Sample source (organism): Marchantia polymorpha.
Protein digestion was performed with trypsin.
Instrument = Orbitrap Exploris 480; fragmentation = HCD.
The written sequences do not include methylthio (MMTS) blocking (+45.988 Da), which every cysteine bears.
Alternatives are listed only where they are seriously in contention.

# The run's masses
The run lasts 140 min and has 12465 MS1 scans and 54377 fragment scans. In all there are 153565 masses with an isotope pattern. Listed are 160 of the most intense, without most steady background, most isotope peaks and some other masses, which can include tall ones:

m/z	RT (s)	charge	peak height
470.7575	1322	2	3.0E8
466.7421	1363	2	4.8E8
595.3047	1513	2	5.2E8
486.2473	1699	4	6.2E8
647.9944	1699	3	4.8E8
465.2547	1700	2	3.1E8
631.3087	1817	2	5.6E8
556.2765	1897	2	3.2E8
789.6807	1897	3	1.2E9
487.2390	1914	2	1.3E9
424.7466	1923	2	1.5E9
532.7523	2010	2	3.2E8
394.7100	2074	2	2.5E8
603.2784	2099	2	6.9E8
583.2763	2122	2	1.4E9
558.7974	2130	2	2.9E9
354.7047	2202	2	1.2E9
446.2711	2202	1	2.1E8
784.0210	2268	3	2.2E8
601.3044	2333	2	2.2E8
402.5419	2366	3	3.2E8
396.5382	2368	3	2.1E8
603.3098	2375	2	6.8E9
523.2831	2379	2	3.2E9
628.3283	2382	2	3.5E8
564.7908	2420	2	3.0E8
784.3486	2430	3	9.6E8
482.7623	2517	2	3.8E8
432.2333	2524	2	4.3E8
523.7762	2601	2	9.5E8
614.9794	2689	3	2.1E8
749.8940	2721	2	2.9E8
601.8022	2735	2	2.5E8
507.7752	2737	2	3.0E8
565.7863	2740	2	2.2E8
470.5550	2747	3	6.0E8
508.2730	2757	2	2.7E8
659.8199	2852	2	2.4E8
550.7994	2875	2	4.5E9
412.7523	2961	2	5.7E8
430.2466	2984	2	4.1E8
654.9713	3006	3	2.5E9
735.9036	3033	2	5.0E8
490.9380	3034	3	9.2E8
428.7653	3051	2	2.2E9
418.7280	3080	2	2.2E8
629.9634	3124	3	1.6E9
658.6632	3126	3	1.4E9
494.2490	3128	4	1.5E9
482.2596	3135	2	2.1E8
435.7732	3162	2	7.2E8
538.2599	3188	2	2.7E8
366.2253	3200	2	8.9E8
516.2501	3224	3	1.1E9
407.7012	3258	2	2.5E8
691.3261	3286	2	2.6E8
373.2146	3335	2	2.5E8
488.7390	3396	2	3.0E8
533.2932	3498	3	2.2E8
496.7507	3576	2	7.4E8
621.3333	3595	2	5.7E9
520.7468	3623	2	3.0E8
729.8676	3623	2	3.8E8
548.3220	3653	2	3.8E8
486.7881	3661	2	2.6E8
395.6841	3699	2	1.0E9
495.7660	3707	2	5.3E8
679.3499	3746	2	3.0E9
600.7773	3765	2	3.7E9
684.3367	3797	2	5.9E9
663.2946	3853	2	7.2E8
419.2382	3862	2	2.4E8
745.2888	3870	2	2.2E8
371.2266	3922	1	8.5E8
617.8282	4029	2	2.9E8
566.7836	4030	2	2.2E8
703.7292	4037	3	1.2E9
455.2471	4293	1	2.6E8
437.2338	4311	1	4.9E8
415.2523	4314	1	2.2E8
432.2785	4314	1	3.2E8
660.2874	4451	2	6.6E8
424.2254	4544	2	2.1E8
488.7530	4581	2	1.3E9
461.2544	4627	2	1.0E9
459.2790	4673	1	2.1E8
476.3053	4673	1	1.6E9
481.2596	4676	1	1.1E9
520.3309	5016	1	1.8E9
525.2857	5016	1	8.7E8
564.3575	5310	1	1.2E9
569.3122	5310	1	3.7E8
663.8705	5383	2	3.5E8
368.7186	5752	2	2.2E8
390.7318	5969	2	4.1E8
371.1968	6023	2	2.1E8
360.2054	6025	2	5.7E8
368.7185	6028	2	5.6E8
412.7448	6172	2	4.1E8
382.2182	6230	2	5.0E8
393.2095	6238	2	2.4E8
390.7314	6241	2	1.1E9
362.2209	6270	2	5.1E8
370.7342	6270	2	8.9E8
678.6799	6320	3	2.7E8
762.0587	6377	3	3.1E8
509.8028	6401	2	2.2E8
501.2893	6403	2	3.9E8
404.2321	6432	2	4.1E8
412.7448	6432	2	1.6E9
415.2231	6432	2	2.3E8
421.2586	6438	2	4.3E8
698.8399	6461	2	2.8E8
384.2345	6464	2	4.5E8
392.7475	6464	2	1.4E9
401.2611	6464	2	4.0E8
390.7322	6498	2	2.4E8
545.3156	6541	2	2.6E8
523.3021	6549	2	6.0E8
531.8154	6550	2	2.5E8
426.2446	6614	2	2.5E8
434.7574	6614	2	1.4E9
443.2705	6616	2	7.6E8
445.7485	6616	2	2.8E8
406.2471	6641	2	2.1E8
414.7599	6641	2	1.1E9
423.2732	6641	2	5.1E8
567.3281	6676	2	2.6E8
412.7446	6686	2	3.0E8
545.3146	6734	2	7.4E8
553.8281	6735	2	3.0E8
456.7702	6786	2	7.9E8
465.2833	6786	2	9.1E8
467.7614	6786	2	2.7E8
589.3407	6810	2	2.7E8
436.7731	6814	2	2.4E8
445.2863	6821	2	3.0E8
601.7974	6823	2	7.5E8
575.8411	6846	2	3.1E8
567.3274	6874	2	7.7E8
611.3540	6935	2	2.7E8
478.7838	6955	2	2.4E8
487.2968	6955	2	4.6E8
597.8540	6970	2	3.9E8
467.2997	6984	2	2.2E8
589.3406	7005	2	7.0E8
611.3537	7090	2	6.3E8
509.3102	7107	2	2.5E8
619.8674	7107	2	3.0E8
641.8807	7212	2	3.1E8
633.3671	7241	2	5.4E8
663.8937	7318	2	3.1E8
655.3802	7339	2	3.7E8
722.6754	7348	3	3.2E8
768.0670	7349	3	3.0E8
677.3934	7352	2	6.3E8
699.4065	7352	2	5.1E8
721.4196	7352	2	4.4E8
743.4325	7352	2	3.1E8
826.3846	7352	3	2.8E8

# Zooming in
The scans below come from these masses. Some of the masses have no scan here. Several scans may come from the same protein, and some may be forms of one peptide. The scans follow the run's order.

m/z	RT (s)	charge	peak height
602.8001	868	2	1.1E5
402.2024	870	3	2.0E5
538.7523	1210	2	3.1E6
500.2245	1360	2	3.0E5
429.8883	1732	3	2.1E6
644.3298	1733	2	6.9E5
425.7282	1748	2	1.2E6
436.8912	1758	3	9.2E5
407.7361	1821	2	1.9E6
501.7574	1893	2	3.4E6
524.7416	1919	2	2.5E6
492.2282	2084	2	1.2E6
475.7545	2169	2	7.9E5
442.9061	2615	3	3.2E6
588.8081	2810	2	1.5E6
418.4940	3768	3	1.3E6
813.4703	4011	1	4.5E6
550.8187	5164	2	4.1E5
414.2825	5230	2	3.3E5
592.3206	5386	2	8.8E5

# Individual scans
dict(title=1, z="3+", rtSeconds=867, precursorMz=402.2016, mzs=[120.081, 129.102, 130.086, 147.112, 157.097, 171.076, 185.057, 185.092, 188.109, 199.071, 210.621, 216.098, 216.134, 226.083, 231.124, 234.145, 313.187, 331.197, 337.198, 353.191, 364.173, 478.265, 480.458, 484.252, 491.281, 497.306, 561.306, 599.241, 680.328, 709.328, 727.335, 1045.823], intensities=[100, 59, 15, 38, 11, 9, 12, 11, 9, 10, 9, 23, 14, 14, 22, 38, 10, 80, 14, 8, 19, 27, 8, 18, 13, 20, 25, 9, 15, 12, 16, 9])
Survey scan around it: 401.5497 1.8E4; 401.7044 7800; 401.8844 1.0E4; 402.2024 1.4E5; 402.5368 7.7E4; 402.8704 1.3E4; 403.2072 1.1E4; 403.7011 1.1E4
Peak identities:
ion	m/z
F immonium	120.081
y1-H2O	129.102
y1-NH3	130.086
y1	147.112
y3-H2O^2	157.097
int PS	185.092
b4-H2O^2	210.621
y2-H2O	216.134
y4-NH3^2	231.124
y2	234.145
y3-H2O	313.187
y3	331.197
b3	337.198
b7^2	364.173
y4	478.265
y6	680.328
b7-H2O	709.328
b7	727.335
Peptide call: KHATSSDFPSK, 99%
From: S1 motif domain-containing protein (Mp_1g12810, A0AAF6APH8)

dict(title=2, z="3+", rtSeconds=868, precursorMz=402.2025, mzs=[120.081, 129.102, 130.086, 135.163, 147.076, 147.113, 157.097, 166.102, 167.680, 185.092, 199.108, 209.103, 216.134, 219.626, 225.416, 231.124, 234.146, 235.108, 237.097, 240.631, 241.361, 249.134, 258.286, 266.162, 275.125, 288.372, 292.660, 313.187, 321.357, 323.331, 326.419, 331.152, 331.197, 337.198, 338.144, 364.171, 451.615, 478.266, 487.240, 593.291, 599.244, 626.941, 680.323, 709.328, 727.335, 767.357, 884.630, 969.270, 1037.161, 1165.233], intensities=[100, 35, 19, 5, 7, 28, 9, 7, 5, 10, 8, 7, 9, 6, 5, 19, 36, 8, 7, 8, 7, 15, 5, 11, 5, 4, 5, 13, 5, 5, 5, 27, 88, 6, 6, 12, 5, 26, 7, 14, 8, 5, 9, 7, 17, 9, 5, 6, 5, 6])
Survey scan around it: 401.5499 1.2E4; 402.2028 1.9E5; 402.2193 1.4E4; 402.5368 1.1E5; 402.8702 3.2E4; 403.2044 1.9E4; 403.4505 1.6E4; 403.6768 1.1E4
Same precursor as scan 1 and at about the same time. The peaks in common include scan 1's b3, b7, b7^2, y1, y2, y3, y4 and y6.
Peak identities:
ion	m/z
F immonium	120.081
y1-H2O	129.102
y1-NH3	130.086
y1	147.113
y3-H2O^2	157.097
y3^2	166.102
int PS	185.092
int HA	209.103
y2-H2O	216.134
b4^2	219.626
y4-NH3^2	231.124
y2	234.146
b2-NH3	249.134
b2	266.162
y3-H2O	313.187
y3	331.197
b3	337.198
b7^2	364.171
y4	478.266
y5	593.291
y6	680.323
b7-H2O	709.328
b7	727.335
y7	767.357
Peptide call: KHATSSDFPSK, 99%
From: S1 motif domain-containing protein (Mp_1g12810, A0AAF6APH8)

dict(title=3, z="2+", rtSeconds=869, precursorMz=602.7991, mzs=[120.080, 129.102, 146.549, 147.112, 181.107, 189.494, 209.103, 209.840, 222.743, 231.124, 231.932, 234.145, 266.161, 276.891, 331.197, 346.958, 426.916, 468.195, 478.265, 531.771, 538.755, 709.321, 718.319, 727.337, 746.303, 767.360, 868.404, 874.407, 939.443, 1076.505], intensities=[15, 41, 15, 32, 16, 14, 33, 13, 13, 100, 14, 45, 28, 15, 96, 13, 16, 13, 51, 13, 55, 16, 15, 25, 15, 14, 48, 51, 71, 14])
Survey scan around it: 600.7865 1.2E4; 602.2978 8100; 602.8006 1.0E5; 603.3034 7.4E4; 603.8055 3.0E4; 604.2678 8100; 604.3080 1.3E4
Same neutral mass as scan 1, at another charge and at about the same time. Recurring here: scan 1's b7, y1, y2, y3 and y4.
Peak identities:
ion	m/z
F immonium	120.080
y1-H2O	129.102
y1	147.112
int HA-CO	181.107
int HA	209.103
y2	234.145
b2	266.161
y3	331.197
y4	478.265
y10^2	538.755
b7-H2O	709.321
b7	727.337
y7	767.360
y8	868.404
b8	874.407
y9	939.443
y10	1076.505
Peptide call: KHATSSDFPSK, 99%
From: S1 motif domain-containing protein (Mp_1g12810, A0AAF6APH8)

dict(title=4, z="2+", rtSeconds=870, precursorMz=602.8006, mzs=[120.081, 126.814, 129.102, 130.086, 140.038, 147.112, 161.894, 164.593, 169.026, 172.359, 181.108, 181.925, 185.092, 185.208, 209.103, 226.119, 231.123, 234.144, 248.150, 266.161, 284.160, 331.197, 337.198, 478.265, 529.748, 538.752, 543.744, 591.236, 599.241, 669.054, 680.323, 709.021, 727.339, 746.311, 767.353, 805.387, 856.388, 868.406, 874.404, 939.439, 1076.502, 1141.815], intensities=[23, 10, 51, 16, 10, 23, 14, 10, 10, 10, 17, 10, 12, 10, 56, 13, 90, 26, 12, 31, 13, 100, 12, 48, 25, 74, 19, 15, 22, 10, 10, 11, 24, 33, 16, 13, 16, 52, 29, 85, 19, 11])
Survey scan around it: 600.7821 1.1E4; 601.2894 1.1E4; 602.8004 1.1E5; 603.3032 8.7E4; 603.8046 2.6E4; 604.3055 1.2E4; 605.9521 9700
The same neutral mass as scan 2, in a different charge state and at about the same time. Recurring here: that scan's b3, b7, y1, y2, y3, y4, y6 and y7.
Peak identities:
ion	m/z
F immonium	120.081
y1-H2O	129.102
y1-NH3	130.086
y1	147.112
int HA-CO	181.108
int PS	185.092
int HA	209.103
y2	234.144
b2-H2O	248.150
b2	266.161
y3	331.197
b3	337.198
y4	478.265
b10^2	529.748
y10^2	538.752
y6	680.323
b7	727.339
y7	767.353
b8-H2O	856.388
y8	868.406
b8	874.404
y9	939.439
y10	1076.502
Peptide call: KHATSSDFPSK, 99%
From: S1 motif domain-containing protein (Mp_1g12810, A0AAF6APH8)

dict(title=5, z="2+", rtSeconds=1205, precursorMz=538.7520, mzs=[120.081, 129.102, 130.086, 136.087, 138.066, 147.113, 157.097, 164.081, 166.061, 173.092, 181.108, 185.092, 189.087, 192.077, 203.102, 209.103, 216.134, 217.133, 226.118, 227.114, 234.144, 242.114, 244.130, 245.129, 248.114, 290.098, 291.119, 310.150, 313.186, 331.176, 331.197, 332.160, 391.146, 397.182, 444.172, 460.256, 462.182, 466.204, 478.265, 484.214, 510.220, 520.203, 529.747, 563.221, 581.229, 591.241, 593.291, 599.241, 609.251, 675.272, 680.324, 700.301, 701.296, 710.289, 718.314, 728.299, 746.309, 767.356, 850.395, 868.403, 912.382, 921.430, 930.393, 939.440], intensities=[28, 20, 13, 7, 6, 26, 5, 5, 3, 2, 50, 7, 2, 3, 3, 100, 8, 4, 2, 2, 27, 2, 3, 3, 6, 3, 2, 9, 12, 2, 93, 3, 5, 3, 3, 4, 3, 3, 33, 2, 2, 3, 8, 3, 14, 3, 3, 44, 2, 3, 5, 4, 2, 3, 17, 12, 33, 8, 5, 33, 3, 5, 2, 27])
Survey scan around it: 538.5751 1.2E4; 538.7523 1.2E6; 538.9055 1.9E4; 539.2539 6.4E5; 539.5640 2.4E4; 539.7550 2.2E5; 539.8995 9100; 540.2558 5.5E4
Against scan 1, this peptide measures about 128.09 Da lighter. The peaks in common include that scan's y1, y2, y3, y4 and y6. Moved by the same mass: scan 1's b3 to 209.103 (b2 here), b7 to 599.241 (b6 here).
Peak identities:
ion	m/z
F immonium	120.081
y1-H2O	129.102
y1-NH3	130.086
y1	147.113
int PS-CO	157.097
int AT	173.092
a2	181.108
int PS	185.092
int TS	189.087
b2	209.103
y2-H2O	216.134
int FP-CO	217.133
y2	234.144
int FP	245.129
int SSD	290.098
b6-H2O^2	291.119
b3	310.150
y3-H2O	313.186
y3	331.197
int FPS	332.160
int TSSD	391.146
b4	397.182
y4-H2O	460.256
b5-H2O	466.204
y4	478.265
b5	484.214
precursor-H2O^2	529.747
b6-H2O	581.229
y5	593.291
b6	599.241
y6	680.324
a7	718.314
b7-H2O	728.299
b7	746.309
y7	767.356
y8-H2O	850.395
y8	868.403
b9-H2O	912.382
y9-H2O	921.430
b9	930.393
y9	939.440
Peptide call: HATSSDFPSK, 99%
From: S1 motif domain-containing protein (Mp_1g12810, A0AAF6APH8)

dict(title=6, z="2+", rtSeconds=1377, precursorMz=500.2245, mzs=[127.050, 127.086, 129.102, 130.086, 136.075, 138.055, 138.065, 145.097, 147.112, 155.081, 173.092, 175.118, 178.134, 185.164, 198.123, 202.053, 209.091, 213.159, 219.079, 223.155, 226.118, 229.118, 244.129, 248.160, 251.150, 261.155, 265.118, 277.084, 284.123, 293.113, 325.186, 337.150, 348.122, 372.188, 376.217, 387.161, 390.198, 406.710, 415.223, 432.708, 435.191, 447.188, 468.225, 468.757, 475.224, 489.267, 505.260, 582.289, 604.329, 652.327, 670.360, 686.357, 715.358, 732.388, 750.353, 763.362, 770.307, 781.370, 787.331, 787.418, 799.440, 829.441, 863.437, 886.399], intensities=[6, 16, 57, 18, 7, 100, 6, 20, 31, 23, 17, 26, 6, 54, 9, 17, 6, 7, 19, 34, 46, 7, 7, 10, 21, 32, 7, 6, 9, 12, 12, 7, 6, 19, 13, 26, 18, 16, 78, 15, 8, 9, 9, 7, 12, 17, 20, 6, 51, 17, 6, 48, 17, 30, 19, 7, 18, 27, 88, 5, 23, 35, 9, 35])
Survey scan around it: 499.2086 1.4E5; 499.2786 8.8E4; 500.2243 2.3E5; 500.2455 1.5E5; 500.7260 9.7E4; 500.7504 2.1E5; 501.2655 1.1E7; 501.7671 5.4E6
Peak identities:
ion	m/z
y1-H2O	129.102
y1-NH3	130.086
Y immonium	136.075
y1	147.112
b2-CH4SO	155.081
b2	219.079
y2-NH3	244.129
y2	261.155
b3-CH4SO	284.123
b3	348.122
y3-H2O	372.188
y3	390.198
b4-CH4SO	447.188
precursor-CH4SO^2	468.225
y4	489.267
y5	652.327
y6-H2O	763.362
y6	781.370
Peptide call: AM[Oxidation]EYVENK, 99%
From: S1 motif domain-containing protein (Mp_1g12810, A0AAF6APH8)

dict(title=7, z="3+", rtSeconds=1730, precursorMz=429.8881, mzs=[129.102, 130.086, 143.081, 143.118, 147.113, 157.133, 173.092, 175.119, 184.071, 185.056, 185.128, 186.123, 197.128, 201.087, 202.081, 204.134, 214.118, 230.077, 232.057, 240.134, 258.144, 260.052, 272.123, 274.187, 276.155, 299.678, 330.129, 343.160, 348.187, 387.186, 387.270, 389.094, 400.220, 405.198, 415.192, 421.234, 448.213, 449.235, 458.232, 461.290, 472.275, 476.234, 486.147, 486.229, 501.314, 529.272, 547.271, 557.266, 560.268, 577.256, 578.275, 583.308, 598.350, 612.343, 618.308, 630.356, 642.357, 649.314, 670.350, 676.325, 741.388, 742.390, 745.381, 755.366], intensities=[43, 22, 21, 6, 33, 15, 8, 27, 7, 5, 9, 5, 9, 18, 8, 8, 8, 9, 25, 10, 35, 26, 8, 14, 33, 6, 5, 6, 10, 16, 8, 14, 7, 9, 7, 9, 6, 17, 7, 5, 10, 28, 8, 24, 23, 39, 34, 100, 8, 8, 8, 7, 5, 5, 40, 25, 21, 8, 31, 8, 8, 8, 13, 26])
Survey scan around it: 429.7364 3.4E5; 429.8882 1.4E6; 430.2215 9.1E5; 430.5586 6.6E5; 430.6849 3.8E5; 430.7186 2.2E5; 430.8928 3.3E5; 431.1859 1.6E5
Peak identities:
ion	m/z
y1-H2O	129.102
y1-NH3	130.086
int AA	143.081
y1	147.113
int AI-CO	157.133
int EA-CO	173.092
int AI	185.128
int EA	201.087
int AAA	214.118
y2-H2O	258.144
int EAA	272.123
y2	276.155
int AEE	330.129
int AAAE	343.160
y3-H2O	387.186
y3	405.198
b3	415.192
a4	458.232
y4	476.234
b4	486.229
a5	529.272
y5	547.271
b5	557.266
y6	618.308
a6	642.357
b6	670.350
b7	741.388
Peptide call: EREAAIAAAEEK, 99%
From: S1 motif domain-containing protein (Mp_1g12810, A0AAF6APH8)

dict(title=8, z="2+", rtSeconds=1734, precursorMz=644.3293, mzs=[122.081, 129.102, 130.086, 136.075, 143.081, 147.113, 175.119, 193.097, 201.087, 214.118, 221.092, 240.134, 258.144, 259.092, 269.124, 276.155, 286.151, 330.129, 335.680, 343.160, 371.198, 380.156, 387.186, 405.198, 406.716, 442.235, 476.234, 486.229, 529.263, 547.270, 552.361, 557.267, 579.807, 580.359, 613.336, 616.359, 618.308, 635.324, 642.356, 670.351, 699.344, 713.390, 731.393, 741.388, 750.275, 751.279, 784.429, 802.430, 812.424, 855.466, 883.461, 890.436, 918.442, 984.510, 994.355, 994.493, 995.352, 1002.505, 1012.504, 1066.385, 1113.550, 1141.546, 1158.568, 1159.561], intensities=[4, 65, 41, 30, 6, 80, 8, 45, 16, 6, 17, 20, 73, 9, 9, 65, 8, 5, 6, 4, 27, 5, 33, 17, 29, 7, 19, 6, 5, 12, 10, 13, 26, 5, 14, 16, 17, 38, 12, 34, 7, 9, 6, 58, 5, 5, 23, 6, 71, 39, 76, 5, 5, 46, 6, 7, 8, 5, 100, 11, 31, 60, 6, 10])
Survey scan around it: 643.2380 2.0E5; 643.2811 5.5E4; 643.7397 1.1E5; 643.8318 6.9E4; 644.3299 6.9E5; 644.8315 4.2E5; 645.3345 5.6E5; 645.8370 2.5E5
The same neutral mass as scan 7, in a different charge state and at about the same time. Shared peaks include scan 7's b6, b7, y1, y2, y3, y4, y5 and y6.
Peak identities:
ion	m/z
y1-H2O	129.102
y1-NH3	130.086
int AA	143.081
y1	147.113
int EA	201.087
int AAA	214.118
y2-H2O	258.144
int EE	259.092
b2-NH3	269.124
y2	276.155
b2	286.151
int AEE	330.129
b6^2	335.680
int AAAE	343.160
b7^2	371.198
y3-H2O	387.186
y3	405.198
b8^2	406.716
b9^2	442.235
y4	476.234
b4	486.229
y5-H2O	529.263
y5	547.270
b5	557.267
y11^2	579.807
y6	618.308
precursor-H2O^2	635.324
a6	642.356
b6	670.351
a7	713.390
y7	731.393
b7	741.388
a8	784.429
y8	802.430
b8	812.424
a9	855.466
b9	883.461
a10	984.510
b10-H2O	994.493
y10	1002.505
b10	1012.504
a11	1113.550
b11	1141.546
Peptide call: EREAAIAAAEEK, 99%
From: S1 motif domain-containing protein (Mp_1g12810, A0AAF6APH8)

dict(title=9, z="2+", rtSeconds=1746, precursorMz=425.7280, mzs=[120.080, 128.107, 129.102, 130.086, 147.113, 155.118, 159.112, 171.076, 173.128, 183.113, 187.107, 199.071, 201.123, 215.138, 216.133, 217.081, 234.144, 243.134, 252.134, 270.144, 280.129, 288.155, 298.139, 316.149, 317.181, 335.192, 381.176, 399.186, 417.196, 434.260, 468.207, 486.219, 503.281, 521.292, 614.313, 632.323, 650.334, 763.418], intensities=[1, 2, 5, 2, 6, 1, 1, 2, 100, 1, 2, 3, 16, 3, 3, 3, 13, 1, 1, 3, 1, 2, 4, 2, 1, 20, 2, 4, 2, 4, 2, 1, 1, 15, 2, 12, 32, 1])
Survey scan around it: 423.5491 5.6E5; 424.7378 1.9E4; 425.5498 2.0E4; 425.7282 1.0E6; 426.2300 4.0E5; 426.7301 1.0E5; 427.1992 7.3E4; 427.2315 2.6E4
Peak identities:
ion	m/z
y1-H2O	129.102
y1-NH3	130.086
y1	147.113
int SV-CO	159.112
a2	173.128
b2-H2O	183.113
int SV	187.107
int ES-H2O	199.071
b2	201.123
int LE-CO	215.138
y2-H2O	216.133
int ES	217.081
y2	234.144
int LE	243.134
int SVT-H2O	270.144
int SVT	288.155
int ESV-H2O	298.139
int ESV	316.149
y3-H2O	317.181
y3	335.192
b4-H2O	399.186
b4	417.196
y4	434.260
y5-H2O	503.281
y5	521.292
y6-H2O	632.323
y6	650.334
y7	763.418
Peptide call: SLESVTSK, 99%
From: S1 motif domain-containing protein (Mp_1g12810, A0AAF6APH8)

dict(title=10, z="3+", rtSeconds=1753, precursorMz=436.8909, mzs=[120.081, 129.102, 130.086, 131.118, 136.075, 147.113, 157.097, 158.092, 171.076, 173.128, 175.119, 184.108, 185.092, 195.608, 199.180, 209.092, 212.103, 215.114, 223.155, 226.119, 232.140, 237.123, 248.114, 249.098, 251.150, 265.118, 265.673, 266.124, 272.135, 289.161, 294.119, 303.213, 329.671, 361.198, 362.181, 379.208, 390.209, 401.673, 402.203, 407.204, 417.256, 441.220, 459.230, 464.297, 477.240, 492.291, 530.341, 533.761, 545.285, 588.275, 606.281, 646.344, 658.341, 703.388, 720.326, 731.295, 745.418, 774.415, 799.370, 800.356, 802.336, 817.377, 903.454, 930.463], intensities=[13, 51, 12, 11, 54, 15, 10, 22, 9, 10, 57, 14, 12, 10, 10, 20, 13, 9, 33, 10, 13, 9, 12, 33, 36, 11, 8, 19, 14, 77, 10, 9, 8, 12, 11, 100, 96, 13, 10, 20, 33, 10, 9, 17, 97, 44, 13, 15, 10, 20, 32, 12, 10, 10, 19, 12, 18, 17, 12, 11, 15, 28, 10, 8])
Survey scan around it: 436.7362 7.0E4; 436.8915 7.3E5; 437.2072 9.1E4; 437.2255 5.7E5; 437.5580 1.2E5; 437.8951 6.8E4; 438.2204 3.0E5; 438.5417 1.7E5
Peak identities:
ion	m/z
y1-NH3	158.092
y1	175.119
int PN-CO	184.108
y4^2	195.608
int PN	212.103
y2-NH3	215.114
int HL-CO	223.155
y2	232.140
int HL	251.150
int QH	266.124
y3-NH3	272.135
y3	289.161
b3-H2O	361.198
b3-NH3	362.181
b3	379.208
y4	390.209
y5-H2O	459.230
a4	464.297
y5	477.240
b4	492.291
y6-H2O	588.275
y6	606.281
b6	703.388
y7	720.326
y8-H2O	799.370
y8-NH3	800.356
y8	817.377
y9	930.463
Peptide call: IQHLPNESTGGR, 99%
From: S1 motif domain-containing protein (Mp_1g12810, A0AAF6APH8)

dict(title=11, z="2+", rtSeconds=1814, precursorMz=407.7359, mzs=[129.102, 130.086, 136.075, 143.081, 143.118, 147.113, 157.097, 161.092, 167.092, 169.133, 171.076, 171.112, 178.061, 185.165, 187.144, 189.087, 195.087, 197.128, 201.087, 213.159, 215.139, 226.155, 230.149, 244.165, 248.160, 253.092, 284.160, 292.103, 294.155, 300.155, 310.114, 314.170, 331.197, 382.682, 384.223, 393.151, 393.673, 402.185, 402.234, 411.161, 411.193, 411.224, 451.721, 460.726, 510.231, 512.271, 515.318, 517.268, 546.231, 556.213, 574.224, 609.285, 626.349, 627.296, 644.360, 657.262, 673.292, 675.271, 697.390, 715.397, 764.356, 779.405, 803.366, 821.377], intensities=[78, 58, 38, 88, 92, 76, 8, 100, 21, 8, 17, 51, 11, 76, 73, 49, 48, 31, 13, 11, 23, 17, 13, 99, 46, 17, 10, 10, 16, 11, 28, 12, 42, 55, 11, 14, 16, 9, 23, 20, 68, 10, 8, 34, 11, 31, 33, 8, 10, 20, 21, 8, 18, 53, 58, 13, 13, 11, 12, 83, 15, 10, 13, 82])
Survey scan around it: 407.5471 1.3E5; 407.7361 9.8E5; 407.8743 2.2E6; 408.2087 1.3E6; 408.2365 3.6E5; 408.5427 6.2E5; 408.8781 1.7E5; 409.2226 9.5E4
Peak identities:
ion	m/z
y1-H2O	129.102
y1-NH3	130.086
a2	143.118
y1	147.113
b2	171.112
y2-H2O	226.155
y2	244.165
b3	300.155
y3-NH3	314.170
y3	331.197
y4-H2O	384.223
y4	402.234
y5	515.318
y6-H2O	626.349
y6	644.360
y7-H2O	697.390
y7	715.397
Peptide call: VAELASPK, 99%
From: S1 motif domain-containing protein (Mp_1g12810, A0AAF6APH8)

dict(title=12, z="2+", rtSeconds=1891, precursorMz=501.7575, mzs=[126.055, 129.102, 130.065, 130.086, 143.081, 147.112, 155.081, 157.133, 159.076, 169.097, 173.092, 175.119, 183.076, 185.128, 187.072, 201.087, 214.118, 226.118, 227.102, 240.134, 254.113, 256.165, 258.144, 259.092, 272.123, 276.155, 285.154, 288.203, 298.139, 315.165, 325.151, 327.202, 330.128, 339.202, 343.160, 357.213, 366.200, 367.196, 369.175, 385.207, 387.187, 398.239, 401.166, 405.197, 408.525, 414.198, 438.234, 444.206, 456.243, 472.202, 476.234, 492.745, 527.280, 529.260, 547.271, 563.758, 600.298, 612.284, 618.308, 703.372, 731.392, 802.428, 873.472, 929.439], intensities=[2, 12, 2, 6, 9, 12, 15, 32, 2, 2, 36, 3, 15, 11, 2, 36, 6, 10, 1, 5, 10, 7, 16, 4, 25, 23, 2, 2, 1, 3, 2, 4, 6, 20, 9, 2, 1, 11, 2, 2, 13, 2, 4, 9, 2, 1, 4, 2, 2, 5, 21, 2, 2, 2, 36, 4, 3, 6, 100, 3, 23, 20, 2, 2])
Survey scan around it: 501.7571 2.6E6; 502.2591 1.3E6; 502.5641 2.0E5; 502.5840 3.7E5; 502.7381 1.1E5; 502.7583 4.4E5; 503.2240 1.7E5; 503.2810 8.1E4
Compared with scan 7, the neutral mass is about 285.14 Da lighter. The peaks in common include scan 7's y1, y2, y3, y4, y5 and y6. Shifted by that mass: scan 7's b4 to 201.087 (b2 here), b5 to 272.123 (b3 here), b6 to 385.207 (b4 here), b7 to 456.243 (b5 here).
Peak identities:
ion	m/z
y1-H2O	129.102
y1-NH3	130.086
int AA	143.081
y1	147.112
int AI-CO	157.133
a2	173.092
b2-H2O	183.076
int AI	185.128
b2	201.087
int AAA	214.118
b3-H2O	254.113
int AAI	256.165
y2-H2O	258.144
int EE	259.092
b3	272.123
y2	276.155
int AAIA	327.202
int AEE	330.128
int AAAE	343.160
a4	357.213
y7^2	366.200
b4-H2O	367.196
b4	385.207
y3-H2O	387.187
int AAEE	401.166
y3	405.197
b5-H2O	438.234
b5	456.243
y4	476.234
b6	527.280
y5-H2O	529.260
y5	547.271
y6-H2O	600.298
y6	618.308
y7	731.392
y8	802.428
y9	873.472
Peptide call: EAAIAAAEEK, 99%
From: S1 motif domain-containing protein (Mp_1g12810, A0AAF6APH8)

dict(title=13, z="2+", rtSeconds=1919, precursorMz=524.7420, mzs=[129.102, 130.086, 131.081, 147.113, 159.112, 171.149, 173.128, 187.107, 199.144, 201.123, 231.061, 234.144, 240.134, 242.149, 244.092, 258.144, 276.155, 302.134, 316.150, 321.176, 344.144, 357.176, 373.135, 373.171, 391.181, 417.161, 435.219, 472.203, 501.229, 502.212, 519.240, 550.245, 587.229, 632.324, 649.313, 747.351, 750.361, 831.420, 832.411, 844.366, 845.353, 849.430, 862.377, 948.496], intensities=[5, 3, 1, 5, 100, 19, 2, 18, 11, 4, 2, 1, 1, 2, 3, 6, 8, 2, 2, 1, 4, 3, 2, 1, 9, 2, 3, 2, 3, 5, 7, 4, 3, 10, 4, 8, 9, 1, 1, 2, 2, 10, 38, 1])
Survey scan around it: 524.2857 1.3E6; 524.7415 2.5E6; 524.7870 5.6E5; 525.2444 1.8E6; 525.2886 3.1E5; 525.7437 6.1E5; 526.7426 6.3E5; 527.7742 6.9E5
Peak identities:
ion	m/z
y1-H2O	129.102
y1-NH3	130.086
y1	147.113
a2	159.112
b2	187.107
int DD	231.061
int IQ	242.149
int QD	244.092
y2-H2O	258.144
y2	276.155
b3	302.134
int DDI	344.144
int DIQ	357.176
int QDE	373.135
y3-H2O	373.171
y3	391.181
b4	417.161
int DDIQ	472.203
y4-H2O	501.229
y4-NH3	502.212
y4	519.240
y5	632.324
y6	747.351
y7-H2O	844.366
y7-NH3	845.353
y7	862.377
Peptide call: SVDDIQDEK, 99%
From: S1 motif domain-containing protein (Mp_1g12810, A0AAF6APH8)
Probably mixed in: VVVTVDNSSK [z=2] - b2 199.144, y2 234.144, y3 321.176, y4 435.219, y5 550.245, y6 649.313, y7 750.361, y8 849.430, y9 948.496

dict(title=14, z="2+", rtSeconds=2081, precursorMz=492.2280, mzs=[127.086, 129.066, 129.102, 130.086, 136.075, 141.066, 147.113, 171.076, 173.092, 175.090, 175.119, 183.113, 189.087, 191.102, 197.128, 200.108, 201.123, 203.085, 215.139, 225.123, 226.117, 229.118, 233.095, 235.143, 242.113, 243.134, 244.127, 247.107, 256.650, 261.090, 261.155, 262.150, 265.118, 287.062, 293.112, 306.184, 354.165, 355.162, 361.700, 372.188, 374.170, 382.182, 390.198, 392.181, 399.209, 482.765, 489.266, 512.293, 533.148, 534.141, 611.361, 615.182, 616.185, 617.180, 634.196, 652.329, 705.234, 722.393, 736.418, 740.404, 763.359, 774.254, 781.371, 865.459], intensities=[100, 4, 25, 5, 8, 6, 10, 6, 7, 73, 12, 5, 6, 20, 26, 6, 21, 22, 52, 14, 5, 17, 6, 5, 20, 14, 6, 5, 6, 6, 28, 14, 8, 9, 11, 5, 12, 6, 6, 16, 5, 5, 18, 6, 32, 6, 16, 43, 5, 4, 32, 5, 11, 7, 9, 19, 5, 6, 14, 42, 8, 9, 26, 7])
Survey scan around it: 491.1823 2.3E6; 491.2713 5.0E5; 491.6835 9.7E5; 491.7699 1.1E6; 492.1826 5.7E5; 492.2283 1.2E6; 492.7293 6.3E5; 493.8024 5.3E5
Compared with scan 6, the neutral mass is about 15.99 Da lighter. The peaks in common include scan 6's y1, y2, y3, y4, y5 and y6. Moved by the same mass: that scan's b2 to 203.085.
Peak identities:
ion	m/z
y1-H2O	129.102
y1-NH3	130.086
Y immonium	136.075
y1	147.113
a2	175.090
b2	203.085
y2-NH3	244.127
y2	261.155
y3-H2O	372.188
int EYV-H2O	374.170
y6-H2O^2	382.182
y3	390.198
int EYV	392.181
y4	489.266
y5	652.329
y6-H2O	763.359
y6	781.371
Peptide call: AMEYVENK, 99%
From: S1 motif domain-containing protein (Mp_1g12810, A0AAF6APH8)

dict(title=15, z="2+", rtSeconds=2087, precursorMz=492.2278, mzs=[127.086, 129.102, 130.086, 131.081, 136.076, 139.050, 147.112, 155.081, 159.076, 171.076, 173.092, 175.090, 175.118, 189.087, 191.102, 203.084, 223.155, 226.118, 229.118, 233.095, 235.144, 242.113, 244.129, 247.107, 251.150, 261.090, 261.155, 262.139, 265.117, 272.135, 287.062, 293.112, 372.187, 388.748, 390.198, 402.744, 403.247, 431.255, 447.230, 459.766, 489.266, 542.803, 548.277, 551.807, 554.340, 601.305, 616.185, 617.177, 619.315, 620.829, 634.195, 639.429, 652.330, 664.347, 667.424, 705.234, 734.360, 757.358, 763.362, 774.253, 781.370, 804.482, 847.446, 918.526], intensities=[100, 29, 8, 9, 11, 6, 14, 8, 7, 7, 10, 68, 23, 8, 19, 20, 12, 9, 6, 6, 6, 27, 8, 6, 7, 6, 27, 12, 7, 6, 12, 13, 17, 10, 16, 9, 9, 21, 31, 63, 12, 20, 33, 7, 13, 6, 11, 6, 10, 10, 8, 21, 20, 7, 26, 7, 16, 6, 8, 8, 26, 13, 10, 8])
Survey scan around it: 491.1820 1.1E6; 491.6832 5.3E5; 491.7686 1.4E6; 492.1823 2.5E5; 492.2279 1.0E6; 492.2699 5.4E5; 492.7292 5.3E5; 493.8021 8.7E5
Same precursor as scan 14 and at about the same time. Recurring here: scan 14's b2, y1, y2, y3, y4, y5 and y6.
Peak identities:
ion	m/z
y1-H2O	129.102
y1-NH3	130.086
Y immonium	136.076
y1	147.112
a2	175.090
b2	203.084
y2-NH3	244.129
y2	261.155
y3-H2O	372.187
y3	390.198
y4	489.266
y5	652.330
y6-H2O	763.362
y6	781.370
Peptide call: AMEYVENK, 99%
From: S1 motif domain-containing protein (Mp_1g12810, A0AAF6APH8)

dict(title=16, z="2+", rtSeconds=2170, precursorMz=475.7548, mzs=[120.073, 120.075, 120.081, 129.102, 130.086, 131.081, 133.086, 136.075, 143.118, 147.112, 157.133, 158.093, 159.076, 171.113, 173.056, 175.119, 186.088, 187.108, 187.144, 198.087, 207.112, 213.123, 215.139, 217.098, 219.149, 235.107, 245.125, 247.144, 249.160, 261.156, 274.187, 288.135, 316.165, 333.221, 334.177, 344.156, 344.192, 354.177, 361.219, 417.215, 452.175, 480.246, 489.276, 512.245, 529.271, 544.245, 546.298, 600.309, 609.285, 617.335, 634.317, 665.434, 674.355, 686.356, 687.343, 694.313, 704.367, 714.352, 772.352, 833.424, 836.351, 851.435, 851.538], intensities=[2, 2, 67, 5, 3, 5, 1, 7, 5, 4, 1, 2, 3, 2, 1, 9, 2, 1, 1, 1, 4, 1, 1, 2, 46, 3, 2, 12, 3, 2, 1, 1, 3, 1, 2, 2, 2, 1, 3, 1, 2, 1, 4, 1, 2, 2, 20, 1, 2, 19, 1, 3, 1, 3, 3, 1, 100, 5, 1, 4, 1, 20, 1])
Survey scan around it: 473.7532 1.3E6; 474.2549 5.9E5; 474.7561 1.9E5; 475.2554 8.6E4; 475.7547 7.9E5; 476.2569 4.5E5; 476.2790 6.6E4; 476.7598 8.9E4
Peak identities:
ion	m/z
F immonium	120.081
int SA-CO	131.081
y1-NH3	158.093
int SA	159.076
y1	175.119
int GQ	186.088
int SV	187.108
int FS-CO	207.112
int FS-H2O	217.098
a2	219.149
int FS	235.107
b2	247.144
y2	274.187
b3-H2O	316.165
b3	334.177
int SAGQ	344.156
y3-NH3	344.192
y3	361.219
y8-H2O^2	417.215
y4	489.276
y5-NH3	529.271
y5	546.298
y6-NH3	600.309
y6	617.335
y7-H2O	686.356
y7-NH3	687.343
y7	704.367
y8-H2O	833.424
y8	851.435
Peptide call: VFSAGQSVR, 99%
From: S1 motif domain-containing protein (Mp_1g12810, A0AAF6APH8)

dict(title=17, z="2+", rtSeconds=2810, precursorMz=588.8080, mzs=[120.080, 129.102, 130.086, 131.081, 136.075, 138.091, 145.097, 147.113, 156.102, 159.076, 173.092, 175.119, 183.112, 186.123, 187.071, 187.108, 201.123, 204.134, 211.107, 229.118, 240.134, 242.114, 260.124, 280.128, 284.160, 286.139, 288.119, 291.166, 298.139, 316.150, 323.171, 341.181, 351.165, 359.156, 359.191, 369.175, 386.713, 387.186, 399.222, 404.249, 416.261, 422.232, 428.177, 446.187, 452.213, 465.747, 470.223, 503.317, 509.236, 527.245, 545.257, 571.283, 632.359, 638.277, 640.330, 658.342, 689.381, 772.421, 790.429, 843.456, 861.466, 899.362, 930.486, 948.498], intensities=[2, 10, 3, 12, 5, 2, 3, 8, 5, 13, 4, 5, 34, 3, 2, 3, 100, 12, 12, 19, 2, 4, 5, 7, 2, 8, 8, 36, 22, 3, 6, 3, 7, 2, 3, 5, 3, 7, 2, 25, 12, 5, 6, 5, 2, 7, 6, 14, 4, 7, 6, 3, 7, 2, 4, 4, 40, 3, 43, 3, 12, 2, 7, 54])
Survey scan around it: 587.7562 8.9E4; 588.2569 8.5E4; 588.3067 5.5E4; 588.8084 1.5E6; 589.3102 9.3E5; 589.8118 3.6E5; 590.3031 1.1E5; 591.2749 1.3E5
Peak identities:
ion	m/z
y1-H2O	129.102
y1-NH3	130.086
int SA-CO	131.081
int AT-CO	145.097
y1	147.113
int SA	159.076
int AT	173.092
y2-H2O	186.123
int GE	187.071
y2-NH3	187.108
a2	201.123
y2	204.134
b2-H2O	211.107
b2	229.118
int SAT-H2O	242.114
int SAT	260.124
int GEV	286.139
int TGE	288.119
y3	291.166
b3-H2O	298.139
b3	316.150
int ATGE	359.156
a4	359.191
b4-H2O	369.175
y8-H2O^2	386.713
b4	387.186
int GEVL	399.222
y4	404.249
y9-H2O^2	422.232
y10-H2O^2	465.747
b5-H2O	470.223
y5	503.317
b6-H2O	527.245
b6	545.257
y6	632.359
y7	689.381
y8-H2O	772.421
y8	790.429
y9-H2O	843.456
y9	861.466
y10-H2O	930.486
y10	948.498
Peptide call: EVSATGEVLSGK, 99%
From: S1 motif domain-containing protein (Mp_1g12810, A0AAF6APH8)

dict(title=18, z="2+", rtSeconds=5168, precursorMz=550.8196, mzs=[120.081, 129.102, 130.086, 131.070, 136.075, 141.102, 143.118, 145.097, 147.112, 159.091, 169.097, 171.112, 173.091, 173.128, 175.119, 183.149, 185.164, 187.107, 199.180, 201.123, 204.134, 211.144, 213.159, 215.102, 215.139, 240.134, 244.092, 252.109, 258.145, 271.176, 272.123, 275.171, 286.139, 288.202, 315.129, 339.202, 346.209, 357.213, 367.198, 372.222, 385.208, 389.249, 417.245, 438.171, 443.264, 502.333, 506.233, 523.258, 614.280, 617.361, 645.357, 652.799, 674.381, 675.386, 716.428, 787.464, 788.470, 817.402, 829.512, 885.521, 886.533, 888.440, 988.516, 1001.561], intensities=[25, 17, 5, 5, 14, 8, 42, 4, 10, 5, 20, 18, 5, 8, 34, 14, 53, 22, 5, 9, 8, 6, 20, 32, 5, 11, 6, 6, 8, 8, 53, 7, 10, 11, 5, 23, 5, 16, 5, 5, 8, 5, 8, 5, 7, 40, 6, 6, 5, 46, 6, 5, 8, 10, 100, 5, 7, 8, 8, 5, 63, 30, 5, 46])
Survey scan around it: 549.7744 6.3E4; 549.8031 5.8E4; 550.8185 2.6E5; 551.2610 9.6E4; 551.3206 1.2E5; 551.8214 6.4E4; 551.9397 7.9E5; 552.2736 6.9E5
Peak identities:
ion	m/z
int GI-CO	143.118
int GI	171.112
y1	175.119
int IV-CO	185.164
a2	187.107
int IV	213.159
b2	215.102
int LT	215.139
y2-NH3	271.176
b3	272.123
int DGI	286.139
y2	288.202
a4	357.213
b4-H2O	367.198
y3-NH3	372.222
b4	385.208
y3	389.249
y4	502.333
y5	617.361
y6	716.428
y7	829.512
y8	886.533
y9	1001.561
Peptide call: VDGIVDLTIR, 99%
From: S1 motif domain-containing protein (Mp_1g12810, A0AAF6APH8)

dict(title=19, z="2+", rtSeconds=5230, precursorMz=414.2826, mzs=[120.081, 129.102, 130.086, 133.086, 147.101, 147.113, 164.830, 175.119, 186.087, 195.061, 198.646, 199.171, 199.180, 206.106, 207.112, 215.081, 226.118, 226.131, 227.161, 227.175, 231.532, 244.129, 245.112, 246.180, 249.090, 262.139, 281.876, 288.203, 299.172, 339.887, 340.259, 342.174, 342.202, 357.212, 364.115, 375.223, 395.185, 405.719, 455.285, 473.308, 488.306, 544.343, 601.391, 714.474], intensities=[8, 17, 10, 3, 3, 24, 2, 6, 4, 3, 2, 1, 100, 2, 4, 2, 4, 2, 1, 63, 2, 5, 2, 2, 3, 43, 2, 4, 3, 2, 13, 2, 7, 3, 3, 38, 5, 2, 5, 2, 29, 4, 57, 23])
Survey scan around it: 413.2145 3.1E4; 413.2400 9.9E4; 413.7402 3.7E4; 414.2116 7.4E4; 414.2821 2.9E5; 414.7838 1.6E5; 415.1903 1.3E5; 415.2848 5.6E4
Peak identities:
ion	m/z
y1-H2O	129.102
y1-NH3	130.086
y1	147.113
a2	199.180
b2	227.175
y2-H2O	244.129
y2-NH3	245.112
y2	262.139
b3	340.259
int LLD	342.202
y3-H2O	357.212
y3	375.223
int LLLD	455.285
y4	488.306
y5	601.391
y6	714.474
Peptide call: LLLLLDK, 98%
From: S1 motif domain-containing protein (Mp_1g12810, A0AAF6APH8)

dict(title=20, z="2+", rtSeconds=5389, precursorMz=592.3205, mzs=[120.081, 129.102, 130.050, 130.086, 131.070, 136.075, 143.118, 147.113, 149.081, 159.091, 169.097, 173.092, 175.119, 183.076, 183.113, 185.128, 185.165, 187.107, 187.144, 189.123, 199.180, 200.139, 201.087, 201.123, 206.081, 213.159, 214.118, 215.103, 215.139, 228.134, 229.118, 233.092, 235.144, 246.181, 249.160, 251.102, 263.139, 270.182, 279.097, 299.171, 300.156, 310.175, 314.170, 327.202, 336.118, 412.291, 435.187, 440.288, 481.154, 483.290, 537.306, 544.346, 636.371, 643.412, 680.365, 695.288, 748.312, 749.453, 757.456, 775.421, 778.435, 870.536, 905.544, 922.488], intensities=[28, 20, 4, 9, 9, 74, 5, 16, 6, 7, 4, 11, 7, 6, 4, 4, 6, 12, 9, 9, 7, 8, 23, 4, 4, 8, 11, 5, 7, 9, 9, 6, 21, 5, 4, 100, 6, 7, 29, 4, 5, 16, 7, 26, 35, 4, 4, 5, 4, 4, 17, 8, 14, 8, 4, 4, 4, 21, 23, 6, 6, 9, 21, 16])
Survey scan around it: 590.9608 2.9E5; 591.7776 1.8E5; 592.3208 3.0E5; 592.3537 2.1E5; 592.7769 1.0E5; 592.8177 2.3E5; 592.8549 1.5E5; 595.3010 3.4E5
Peak identities:
ion	m/z
y1-H2O	129.102
y1-NH3	130.086
Y immonium	136.075
y1	147.113
int VI-CO	185.165
int NI-CO	200.139
int VI	213.159
int VN	214.118
int NI	228.134
a2	251.102
int GVI	270.182
b2	279.097
y2	310.175
int IVN	327.202
b3	336.118
b4	435.187
int IVNI	440.288
y4	537.306
y5	636.371
y6	749.453
y8	905.544
Peptide call: DYGVIVNIYK, 99%
From: S1 motif domain-containing protein (Mp_1g12810, A0AAF6APH8)

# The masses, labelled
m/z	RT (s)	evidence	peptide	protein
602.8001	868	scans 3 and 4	KHATSSDFPSK	S1 motif domain-containing protein (A0AAF6APH8)
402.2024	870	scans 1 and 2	KHATSSDFPSK	S1 motif domain-containing protein (A0AAF6APH8)
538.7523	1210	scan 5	HATSSDFPSK	S1 motif domain-containing protein (A0AAF6APH8)
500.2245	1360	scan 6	AM[Oxidation]EYVENK	S1 motif domain-containing protein (A0AAF6APH8)
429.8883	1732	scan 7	EREAAIAAAEEK	S1 motif domain-containing protein (A0AAF6APH8)
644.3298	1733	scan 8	EREAAIAAAEEK	S1 motif domain-containing protein (A0AAF6APH8)
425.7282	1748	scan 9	SLESVTSK	S1 motif domain-containing protein (A0AAF6APH8)
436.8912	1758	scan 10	IQHLPNESTGGR	S1 motif domain-containing protein (A0AAF6APH8)
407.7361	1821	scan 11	VAELASPK	S1 motif domain-containing protein (A0AAF6APH8)
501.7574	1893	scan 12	EAAIAAAEEK	S1 motif domain-containing protein (A0AAF6APH8)
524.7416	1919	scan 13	SVDDIQDEK	S1 motif domain-containing protein (A0AAF6APH8)
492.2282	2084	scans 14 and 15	AMEYVENK	S1 motif domain-containing protein (A0AAF6APH8)
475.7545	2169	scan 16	VFSAGQSVR	S1 motif domain-containing protein (A0AAF6APH8)
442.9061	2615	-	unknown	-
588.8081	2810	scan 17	EVSATGEVLSGK	S1 motif domain-containing protein (A0AAF6APH8)
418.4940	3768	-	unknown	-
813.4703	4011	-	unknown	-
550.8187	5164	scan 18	VDGIVDLTIR	S1 motif domain-containing protein (A0AAF6APH8)
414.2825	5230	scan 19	LLLLLDK	S1 motif domain-containing protein (A0AAF6APH8)
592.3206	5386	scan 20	DYGVIVNIYK	S1 motif domain-containing protein (A0AAF6APH8)

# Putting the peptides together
- Scans 1, 2, 3, 4, 5, 6, 7, 8, 9, 10, 11, 12, 13, 14, 15, 16, 17, 18, 19 and 20: 14 peptides of S1 motif domain-containing protein (Mp_1g12810, A0AAF6APH8). These scans cover residues 18-28, 240-247, 856-864, 938-947, 980-989, 1073-1091, 1095-1102, 1286-1297, 1493-1501, 1702-1713 and 1976-1983 of its 1985 residues.